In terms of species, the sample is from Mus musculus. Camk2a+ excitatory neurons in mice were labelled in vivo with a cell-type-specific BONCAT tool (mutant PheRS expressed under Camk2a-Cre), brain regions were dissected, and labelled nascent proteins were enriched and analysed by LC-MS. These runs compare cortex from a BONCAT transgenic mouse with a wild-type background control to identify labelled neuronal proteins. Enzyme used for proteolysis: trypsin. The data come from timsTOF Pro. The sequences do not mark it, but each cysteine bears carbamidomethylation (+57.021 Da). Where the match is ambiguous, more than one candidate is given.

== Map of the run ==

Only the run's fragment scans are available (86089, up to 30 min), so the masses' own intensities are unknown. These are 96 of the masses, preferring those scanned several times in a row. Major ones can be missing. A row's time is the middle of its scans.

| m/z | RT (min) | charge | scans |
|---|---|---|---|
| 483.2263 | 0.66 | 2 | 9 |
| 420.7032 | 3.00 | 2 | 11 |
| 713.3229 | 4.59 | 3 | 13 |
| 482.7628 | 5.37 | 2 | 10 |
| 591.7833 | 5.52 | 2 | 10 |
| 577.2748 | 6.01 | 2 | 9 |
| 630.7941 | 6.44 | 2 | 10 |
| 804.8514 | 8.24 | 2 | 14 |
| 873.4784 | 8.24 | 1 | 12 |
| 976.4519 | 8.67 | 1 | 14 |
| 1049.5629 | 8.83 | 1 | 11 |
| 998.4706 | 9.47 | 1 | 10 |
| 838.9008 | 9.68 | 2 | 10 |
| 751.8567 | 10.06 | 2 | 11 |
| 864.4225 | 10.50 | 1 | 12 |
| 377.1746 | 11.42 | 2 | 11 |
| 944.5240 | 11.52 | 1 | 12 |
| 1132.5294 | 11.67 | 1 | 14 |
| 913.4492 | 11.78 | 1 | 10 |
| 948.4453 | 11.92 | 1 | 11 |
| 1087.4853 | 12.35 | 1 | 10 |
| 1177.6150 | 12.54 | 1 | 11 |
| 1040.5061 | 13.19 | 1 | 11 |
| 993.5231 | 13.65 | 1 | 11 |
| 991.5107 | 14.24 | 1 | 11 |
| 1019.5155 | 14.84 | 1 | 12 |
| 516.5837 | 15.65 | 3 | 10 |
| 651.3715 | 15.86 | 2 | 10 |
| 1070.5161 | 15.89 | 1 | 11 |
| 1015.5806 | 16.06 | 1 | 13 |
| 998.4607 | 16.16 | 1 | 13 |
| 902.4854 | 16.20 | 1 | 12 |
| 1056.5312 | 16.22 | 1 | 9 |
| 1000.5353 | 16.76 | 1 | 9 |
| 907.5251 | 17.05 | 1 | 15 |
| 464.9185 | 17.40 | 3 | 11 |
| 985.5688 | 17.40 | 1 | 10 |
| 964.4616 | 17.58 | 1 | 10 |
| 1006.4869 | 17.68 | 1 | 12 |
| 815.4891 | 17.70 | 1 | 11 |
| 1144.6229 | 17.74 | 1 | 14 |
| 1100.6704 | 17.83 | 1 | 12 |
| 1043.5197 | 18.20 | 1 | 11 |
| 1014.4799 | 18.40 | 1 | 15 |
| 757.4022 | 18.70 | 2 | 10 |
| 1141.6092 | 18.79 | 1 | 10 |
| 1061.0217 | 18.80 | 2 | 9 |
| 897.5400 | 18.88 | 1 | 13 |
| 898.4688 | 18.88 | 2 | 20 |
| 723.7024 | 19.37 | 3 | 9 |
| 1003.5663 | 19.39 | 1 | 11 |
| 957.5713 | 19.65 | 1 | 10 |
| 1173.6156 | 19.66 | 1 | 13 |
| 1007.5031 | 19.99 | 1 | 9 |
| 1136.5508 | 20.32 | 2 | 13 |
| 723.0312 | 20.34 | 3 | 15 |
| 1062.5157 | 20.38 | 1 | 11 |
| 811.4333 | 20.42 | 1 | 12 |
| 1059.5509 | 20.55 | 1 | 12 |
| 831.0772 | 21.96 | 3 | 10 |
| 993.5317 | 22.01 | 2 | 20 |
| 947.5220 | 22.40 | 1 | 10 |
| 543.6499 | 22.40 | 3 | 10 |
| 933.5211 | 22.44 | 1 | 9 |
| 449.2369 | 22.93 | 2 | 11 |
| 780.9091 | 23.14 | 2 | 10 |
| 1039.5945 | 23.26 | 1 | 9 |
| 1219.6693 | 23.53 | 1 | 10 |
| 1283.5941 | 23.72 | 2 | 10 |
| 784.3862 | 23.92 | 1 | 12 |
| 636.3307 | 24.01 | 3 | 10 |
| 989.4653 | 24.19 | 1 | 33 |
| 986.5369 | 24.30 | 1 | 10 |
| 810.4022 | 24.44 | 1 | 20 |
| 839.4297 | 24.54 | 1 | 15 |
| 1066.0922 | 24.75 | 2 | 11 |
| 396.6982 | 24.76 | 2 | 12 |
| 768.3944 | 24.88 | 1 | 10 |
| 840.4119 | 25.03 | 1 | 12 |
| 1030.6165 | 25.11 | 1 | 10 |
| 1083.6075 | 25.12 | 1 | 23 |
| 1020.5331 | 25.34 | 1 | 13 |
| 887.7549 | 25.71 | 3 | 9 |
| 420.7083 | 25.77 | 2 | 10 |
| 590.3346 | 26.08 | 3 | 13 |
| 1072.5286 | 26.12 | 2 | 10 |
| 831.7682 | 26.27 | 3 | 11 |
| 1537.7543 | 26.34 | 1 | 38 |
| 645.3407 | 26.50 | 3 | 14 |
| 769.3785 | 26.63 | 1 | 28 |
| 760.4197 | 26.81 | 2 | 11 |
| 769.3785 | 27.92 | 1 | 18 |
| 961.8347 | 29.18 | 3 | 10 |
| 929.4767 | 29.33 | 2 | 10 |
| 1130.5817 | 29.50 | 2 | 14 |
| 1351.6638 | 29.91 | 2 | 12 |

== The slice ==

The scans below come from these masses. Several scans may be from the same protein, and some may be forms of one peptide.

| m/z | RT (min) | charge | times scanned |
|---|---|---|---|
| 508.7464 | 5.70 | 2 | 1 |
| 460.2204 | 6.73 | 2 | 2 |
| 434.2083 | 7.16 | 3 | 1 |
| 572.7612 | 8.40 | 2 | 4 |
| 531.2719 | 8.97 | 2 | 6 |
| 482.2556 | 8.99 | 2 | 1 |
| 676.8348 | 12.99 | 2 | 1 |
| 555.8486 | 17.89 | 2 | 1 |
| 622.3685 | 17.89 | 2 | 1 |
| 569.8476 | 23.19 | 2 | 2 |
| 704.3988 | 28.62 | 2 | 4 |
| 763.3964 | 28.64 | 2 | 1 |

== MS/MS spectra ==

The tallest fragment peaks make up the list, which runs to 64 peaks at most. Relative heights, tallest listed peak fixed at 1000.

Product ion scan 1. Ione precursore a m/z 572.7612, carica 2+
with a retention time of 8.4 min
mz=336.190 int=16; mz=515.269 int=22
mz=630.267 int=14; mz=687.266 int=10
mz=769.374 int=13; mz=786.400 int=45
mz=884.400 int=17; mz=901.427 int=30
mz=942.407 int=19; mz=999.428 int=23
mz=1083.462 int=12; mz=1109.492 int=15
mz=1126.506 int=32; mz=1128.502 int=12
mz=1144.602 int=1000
Possible peptides:
* GADDDRGPWR	0.90
Protein: Eukaryotic translation initiation factor 3 subunit A (Eif3a, P23116)
Assignments:
y5(2+)	336.190
y4	515.269
b7	687.266
y6-NH3	769.374
y6	786.400
y7-NH3	884.400
y7	901.427
y8-NH3	999.428

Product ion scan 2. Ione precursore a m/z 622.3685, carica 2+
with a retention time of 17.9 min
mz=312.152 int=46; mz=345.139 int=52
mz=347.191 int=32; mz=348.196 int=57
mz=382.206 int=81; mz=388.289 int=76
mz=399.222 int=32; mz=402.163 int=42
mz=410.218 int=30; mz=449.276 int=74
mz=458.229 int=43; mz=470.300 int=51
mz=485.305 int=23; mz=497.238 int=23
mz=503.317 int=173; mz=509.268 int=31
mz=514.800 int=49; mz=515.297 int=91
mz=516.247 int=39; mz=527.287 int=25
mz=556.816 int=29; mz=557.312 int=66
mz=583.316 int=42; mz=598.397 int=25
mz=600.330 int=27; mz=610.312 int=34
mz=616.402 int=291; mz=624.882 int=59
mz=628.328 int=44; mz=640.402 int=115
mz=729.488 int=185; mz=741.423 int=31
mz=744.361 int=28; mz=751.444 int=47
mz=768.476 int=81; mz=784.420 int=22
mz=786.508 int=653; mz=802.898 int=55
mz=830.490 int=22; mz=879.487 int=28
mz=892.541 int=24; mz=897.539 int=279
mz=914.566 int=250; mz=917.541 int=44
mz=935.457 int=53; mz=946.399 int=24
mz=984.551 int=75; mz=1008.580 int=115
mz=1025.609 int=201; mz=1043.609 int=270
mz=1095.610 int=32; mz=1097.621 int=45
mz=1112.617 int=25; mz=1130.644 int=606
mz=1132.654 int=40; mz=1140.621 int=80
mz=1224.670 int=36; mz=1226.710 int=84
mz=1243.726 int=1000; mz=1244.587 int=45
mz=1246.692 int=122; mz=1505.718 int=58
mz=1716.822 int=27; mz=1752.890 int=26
Possible peptides:
* LSEQGILDKLK	0.99
Protein: Glutamate receptor 3 (Gria3, Q9Z2W9)
Assignments:
b3-H2O	312.152
internal SEQ	345.139
y3	388.289
internal GILD	399.222
internal SEQG	402.163
y8-NH3(2+)	449.276
b4	458.229
internal ILDK	470.300
y4-H2O	485.305
b5-H2O	497.238
y4	503.317
y10-H2O(2+)	556.816
y10-NH3(2+)	557.312
y5-H2O	598.397
b6-H2O	610.312
y5	616.402
b6	628.328
y6	729.488
b7	741.423
y7	786.508
y8-NH3	897.539
y8	914.566
b9	984.551
y9-H2O	1025.609
y9	1043.609
b10	1097.621
y10-H2O	1112.617
y10	1130.644
precursor	1243.726

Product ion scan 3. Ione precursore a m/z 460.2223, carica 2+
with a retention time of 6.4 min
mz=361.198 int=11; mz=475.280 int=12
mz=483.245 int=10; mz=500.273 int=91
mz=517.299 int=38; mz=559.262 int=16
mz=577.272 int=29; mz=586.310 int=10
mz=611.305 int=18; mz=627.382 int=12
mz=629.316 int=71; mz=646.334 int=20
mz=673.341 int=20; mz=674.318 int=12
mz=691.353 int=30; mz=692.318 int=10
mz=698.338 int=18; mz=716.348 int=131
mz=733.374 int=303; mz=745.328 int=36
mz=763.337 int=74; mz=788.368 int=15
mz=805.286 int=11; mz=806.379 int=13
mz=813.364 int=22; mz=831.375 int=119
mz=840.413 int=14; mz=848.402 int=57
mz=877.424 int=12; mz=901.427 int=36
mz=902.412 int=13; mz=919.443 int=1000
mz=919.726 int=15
Possible peptides:
* ADSEWRR	0.99
Protein: Eukaryotic translation initiation factor 3 subunit A (Eif3a, P23116) (or a close relative)
Assignments:
y3-NH3	500.273
y3	517.299
internal SEWR	559.262
y4-NH3	629.316
y5-NH3	716.348
y5	733.374
b6	745.328
y6-NH3	831.375
y6	848.402
precursor	919.443

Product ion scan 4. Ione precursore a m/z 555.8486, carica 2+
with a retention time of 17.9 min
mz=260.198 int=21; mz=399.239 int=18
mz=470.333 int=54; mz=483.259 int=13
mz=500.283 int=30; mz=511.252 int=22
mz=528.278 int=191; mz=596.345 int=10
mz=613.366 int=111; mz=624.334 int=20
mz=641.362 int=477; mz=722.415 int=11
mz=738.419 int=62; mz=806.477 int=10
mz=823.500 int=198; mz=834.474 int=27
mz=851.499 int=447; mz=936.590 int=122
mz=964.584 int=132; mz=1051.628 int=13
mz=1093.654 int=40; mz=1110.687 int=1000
Possible peptides:
* RLEEIPLIK	0.99
Protein: Eukaryotic translation initiation factor 3 subunit A (Eif3a, P23116)
Assignments:
y2	260.198
b3	399.239
y4	470.333
a4	500.283
b4-NH3	511.252
b4	528.278
a5	613.366
b5-NH3	624.334
b5	641.362
b6	738.419
y7-H2O	823.500
b7-NH3	834.474
b7	851.499
a8	936.590
b8	964.584
precursor	1110.687

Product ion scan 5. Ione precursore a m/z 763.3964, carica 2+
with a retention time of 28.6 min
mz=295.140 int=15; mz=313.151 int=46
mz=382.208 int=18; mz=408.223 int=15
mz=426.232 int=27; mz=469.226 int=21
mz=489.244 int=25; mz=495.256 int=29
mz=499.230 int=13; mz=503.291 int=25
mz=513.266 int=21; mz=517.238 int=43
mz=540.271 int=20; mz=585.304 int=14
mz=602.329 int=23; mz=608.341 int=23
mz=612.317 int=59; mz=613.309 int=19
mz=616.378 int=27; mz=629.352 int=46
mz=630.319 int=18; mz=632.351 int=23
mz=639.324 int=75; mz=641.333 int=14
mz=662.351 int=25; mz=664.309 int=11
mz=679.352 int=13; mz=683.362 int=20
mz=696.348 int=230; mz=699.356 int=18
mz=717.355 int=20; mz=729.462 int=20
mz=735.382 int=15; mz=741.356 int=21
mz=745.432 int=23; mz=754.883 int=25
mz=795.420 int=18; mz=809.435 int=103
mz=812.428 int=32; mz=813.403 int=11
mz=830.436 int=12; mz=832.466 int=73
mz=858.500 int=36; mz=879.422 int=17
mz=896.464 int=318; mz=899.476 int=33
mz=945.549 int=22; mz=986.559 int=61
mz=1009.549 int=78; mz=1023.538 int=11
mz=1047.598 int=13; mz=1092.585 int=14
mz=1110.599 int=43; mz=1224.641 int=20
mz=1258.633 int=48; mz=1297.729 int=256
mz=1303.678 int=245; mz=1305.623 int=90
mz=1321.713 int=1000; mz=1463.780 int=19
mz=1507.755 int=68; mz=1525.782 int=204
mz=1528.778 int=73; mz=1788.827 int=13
Possible peptides:
* GFPNTISIGGLFM(ox)R	0.99
Protein: Glutamate receptor 3 (Gria3, Q9Z2W9)
Assignments:
internal PNT-H2O	295.140
internal PNT	313.151
internal PNTI	426.232
y3	469.226
a5	489.244
b5-H2O	499.230
internal PNTIS	513.266
b5	517.238
a6	602.329
b6-H2O	612.317
b6-NH3	613.309
b6	630.319
y6-CH4SO	632.351
y5	639.324
y6	696.348
b7-H2O	699.356
b7	717.355
y7-CH4SO	745.432
precursor-NH3(2+)	754.883
y7	809.435
b8-H2O	812.428
b8-NH3	813.403
b8	830.436
y8-CH4SO	832.466
y8-NH3	879.422
y8	896.464
y9-CH4SO	945.549
y9	1009.549
y10-H2O	1092.585
y10	1110.599
y11	1224.641
y12-H2O	1303.678
y12	1321.713
precursor	1525.782

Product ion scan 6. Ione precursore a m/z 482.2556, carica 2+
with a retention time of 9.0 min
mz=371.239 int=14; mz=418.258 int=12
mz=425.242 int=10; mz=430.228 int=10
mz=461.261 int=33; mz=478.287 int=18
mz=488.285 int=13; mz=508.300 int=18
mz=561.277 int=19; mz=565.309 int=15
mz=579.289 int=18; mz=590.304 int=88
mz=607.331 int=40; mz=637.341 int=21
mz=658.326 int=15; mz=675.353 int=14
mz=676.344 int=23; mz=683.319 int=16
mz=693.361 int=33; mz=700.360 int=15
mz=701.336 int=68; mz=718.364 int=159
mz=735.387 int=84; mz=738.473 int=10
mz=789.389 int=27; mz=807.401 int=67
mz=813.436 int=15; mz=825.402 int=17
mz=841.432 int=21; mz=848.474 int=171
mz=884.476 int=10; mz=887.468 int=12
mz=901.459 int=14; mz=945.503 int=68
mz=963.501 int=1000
Possible peptides:
* DIQEFRR	0.99
Protein: Glutamate receptor 3 (Gria3, Q9Z2W9)
Assignments:
y3-NH3	461.261
y3	478.287
internal QEFR	561.277
y4-NH3	590.304
y4	607.331
y5-NH3	718.364
y5	735.387
b6	789.389
y6	848.474
precursor	963.501

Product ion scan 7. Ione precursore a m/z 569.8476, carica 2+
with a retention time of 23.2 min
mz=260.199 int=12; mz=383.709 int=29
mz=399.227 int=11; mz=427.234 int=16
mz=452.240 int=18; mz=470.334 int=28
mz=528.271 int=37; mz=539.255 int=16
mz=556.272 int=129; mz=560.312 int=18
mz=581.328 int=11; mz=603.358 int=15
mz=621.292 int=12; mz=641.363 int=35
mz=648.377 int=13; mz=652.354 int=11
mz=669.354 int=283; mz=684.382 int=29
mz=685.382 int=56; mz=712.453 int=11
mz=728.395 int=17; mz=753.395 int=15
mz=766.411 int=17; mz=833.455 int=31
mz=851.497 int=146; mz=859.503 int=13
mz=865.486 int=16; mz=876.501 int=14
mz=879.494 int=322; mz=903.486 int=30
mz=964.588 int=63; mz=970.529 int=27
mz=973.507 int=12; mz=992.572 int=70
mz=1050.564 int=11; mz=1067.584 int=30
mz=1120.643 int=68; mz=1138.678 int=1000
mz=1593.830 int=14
Relative to scan 4, this peptide measures about 28.00 Da heavier. Shared peaks include that scan's y2 and y4. Moved by the same mass: scan 4's b3 to 427.234, b4 to 556.272, b5 to 669.354, b6 to 766.411, b7 to 879.494.
Possible peptides:
* (fo)-RLEEIPLIK	0.55
Protein: Eukaryotic translation initiation factor 3 subunit A (Eif3a, P23116), if the peptide is right
Assignments:
y2	260.199
b6(2+)	383.709
b3	427.234
y4	470.334
b4-NH3	539.255
b4	556.272
a5	641.363
b5	669.354
y6	712.453
b6	766.411
a7	851.497
b7	879.494
a8	964.588
b8	992.572
precursor	1138.678

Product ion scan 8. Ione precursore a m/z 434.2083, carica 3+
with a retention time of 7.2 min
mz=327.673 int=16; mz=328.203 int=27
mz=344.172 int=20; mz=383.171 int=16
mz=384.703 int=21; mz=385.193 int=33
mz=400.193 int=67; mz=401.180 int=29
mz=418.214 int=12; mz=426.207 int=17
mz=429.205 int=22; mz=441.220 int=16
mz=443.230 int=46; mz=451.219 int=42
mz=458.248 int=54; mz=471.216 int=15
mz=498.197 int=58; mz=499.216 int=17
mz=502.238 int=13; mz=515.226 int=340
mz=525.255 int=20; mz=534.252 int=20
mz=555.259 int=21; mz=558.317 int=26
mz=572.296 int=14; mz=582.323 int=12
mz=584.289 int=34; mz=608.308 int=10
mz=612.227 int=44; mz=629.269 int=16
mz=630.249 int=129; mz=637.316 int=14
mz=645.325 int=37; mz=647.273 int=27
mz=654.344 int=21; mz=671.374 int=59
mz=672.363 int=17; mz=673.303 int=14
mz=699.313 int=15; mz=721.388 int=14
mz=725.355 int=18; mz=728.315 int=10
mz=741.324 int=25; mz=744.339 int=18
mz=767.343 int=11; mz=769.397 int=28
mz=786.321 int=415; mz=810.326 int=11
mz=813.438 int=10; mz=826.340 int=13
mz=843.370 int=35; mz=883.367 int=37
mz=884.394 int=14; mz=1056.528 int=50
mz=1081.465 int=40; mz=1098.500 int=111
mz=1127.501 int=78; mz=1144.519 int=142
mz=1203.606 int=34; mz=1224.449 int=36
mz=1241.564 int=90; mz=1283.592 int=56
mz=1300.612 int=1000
Possible peptides:
* RGADDDRGPWR	0.99
Protein: Eukaryotic translation initiation factor 3 subunit A (Eif3a, P23116)
Assignments:
y5-NH3(2+)	327.673
y2-NH3	344.172
b4-NH3	383.171
y6-H2O(2+)	384.703
y6-NH3(2+)	385.193
b4	400.193
internal DRGP	426.207
y3-NH3	441.220
y7(2+)	451.219
y3	458.248
b5-NH3	498.197
b5	515.226
b6-H2O	612.227
b6	630.249
y5-NH3	654.344
y5	671.374
b8-NH3	826.340
b8	843.370
y7-NH3	884.394
y10-NH3	1127.501
y10	1144.519
precursor	1300.612

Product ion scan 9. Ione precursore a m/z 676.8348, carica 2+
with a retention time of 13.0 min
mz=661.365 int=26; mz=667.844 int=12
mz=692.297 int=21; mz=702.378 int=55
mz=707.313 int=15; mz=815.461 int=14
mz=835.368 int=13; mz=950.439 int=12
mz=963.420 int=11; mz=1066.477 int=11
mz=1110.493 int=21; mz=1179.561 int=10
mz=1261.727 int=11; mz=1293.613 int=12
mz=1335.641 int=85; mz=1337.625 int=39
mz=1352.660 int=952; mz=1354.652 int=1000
Possible peptides:
* RYLIDCEVER	0.60
Protein: Glutamate receptor 3 (Gria3, Q9Z2W9), if the peptide is right
Assignments:
b5	661.365
y5	692.297
b7	950.439
precursor	1352.660

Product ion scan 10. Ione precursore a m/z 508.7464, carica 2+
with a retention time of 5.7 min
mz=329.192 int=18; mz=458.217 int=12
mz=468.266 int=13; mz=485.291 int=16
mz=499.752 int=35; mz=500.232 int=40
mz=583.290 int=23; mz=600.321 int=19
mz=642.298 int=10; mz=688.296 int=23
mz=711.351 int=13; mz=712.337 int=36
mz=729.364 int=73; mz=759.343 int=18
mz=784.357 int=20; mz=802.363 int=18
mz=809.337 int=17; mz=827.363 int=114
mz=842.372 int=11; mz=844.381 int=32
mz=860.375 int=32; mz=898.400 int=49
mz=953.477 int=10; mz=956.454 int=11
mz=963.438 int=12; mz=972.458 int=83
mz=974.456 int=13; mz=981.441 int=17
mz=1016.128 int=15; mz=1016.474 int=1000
Possible peptides:
* TADEDRGPR	0.90
Protein: Eukaryotic translation initiation factor 3 subunit A (Eif3a, P23116)
Assignments:
y3	329.192
y8(2+)	458.217
y4-NH3	468.266
y4	485.291
precursor-NH3(2+)	500.232
y5-NH3	583.290
y5	600.321
b6	688.296
y6-H2O	711.351
y6-NH3	712.337
y6	729.364
y7-NH3	827.363
b8	842.372
y7	844.381
y8-NH3	898.400
precursor	1016.474

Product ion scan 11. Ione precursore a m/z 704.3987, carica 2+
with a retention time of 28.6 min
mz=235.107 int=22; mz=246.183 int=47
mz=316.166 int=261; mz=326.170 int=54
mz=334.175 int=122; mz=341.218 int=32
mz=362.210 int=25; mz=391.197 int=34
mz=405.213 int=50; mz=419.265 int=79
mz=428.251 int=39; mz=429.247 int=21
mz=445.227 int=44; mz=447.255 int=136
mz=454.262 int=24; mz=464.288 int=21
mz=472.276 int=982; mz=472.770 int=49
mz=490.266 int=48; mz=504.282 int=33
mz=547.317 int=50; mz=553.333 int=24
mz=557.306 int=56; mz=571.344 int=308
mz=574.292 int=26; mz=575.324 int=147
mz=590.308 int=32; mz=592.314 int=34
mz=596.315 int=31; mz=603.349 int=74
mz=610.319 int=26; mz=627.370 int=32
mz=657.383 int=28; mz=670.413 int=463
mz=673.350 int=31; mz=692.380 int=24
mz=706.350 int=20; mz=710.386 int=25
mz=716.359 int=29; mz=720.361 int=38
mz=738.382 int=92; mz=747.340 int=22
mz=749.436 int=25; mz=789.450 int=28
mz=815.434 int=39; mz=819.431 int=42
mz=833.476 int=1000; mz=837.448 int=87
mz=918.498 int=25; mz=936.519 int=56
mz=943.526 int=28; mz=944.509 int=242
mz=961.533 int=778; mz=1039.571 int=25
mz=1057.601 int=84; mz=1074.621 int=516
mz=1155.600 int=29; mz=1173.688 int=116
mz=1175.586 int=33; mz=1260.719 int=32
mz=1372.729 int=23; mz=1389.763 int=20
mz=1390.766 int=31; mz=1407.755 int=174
Possible peptides:
* FSVLQYVVPEVK	0.99
Protein: Eukaryotic translation initiation factor 3 subunit A (Eif3a, P23116)
Assignments:
b2	235.107
y2	246.183
b3-H2O	316.166
internal VPE	326.170
b3	334.175
internal VLQ	341.218
internal YVV	362.210
internal QYV	391.197
internal LQY	405.213
a4	419.265
internal SVLQ	428.251
b4-H2O	429.247
b4	447.255
y4-H2O	454.262
y4	472.276
internal QYVV	490.266
internal VLQY	504.282
y5-H2O	553.333
b5-H2O	557.306
y5	571.344
b5	575.324
y6	670.413
a6	710.386
b6	738.382
y7	833.476
b7	837.448
b8	936.519
y8-H2O	943.526
y8-NH3	944.509
y8	961.533
y9-NH3	1057.601
y9	1074.621
y10	1173.688
y11	1260.719

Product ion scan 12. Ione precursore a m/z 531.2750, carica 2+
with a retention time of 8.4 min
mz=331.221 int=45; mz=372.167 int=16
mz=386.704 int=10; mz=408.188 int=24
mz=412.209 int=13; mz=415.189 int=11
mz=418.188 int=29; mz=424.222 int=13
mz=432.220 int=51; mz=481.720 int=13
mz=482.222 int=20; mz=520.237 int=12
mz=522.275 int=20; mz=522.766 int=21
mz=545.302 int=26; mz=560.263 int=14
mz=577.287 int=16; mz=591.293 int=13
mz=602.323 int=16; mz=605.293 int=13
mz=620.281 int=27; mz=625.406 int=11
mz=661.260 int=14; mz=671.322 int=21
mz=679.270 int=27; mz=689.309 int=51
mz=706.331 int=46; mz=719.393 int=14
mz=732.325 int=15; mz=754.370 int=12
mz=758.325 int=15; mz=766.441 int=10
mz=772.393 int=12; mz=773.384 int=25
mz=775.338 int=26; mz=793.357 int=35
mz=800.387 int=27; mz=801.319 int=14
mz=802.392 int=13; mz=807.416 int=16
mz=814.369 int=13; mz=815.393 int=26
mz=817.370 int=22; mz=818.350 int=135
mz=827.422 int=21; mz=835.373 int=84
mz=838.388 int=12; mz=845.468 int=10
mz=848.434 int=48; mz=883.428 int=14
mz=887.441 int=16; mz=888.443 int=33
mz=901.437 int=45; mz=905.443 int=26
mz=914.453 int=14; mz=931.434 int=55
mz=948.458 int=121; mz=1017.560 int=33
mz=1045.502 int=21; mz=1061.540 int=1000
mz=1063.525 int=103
Possible peptides:
* IIEEMDRR	0.99
Protein: Glutamate receptor 3 (Gria3, Q9Z2W9)
Assignments:
y2	331.221
y6(2+)	418.188
precursor-H2O(2+)	522.275
precursor-NH3(2+)	522.766
y4-NH3	560.263
y4	577.287
y5-NH3	689.309
y5	706.331
y6-H2O	817.370
y6-NH3	818.350
y6	835.373
y7-NH3	931.434
y7	948.458
precursor	1061.540

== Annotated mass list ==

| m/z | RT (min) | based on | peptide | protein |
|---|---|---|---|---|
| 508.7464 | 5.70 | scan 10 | TADEDRGPR | Eif3a |
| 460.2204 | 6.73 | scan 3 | ADSEWRR | Eif3a (or a close relative) |
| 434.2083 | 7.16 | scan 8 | RGADDDRGPWR | Eif3a |
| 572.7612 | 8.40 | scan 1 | GADDDRGPWR | Eif3a |
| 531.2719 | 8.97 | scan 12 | IIEEMDRR | Gria3 |
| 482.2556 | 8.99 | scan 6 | DIQEFRR | Gria3 |
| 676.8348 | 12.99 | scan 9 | RYLIDCEVER (uncertain) | Gria3, if the peptide is right |
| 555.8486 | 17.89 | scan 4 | RLEEIPLIK | Eif3a |
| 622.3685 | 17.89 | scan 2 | LSEQGILDKLK | Gria3 |
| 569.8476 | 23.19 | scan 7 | (fo)-RLEEIPLIK (uncertain) | Eif3a, if the peptide is right |
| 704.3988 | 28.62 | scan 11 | FSVLQYVVPEVK | Eif3a |
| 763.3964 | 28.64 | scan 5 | GFPNTISIGGLFM(ox)R | Gria3 |

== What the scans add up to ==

- Scans 1, 3, 4, 8, 10 and 11: 6 peptides of Eukaryotic translation initiation factor 3 subunit A (Eif3a, P23116). These scans cover residues 377-388, 703-711, 905-911, 1031-1039 and 1101-1111 of its 1344 residues. 1 of the peptides could also come from a close relative. Scan 7 may belong here too.
- Scans 2, 5, 6 and 12: 4 peptides of Glutamate receptor 3 (Gria3, Q9Z2W9). These scans cover residues 23-36, 192-206 and 779-789 of its 888 residues. Scan 9 may belong here too.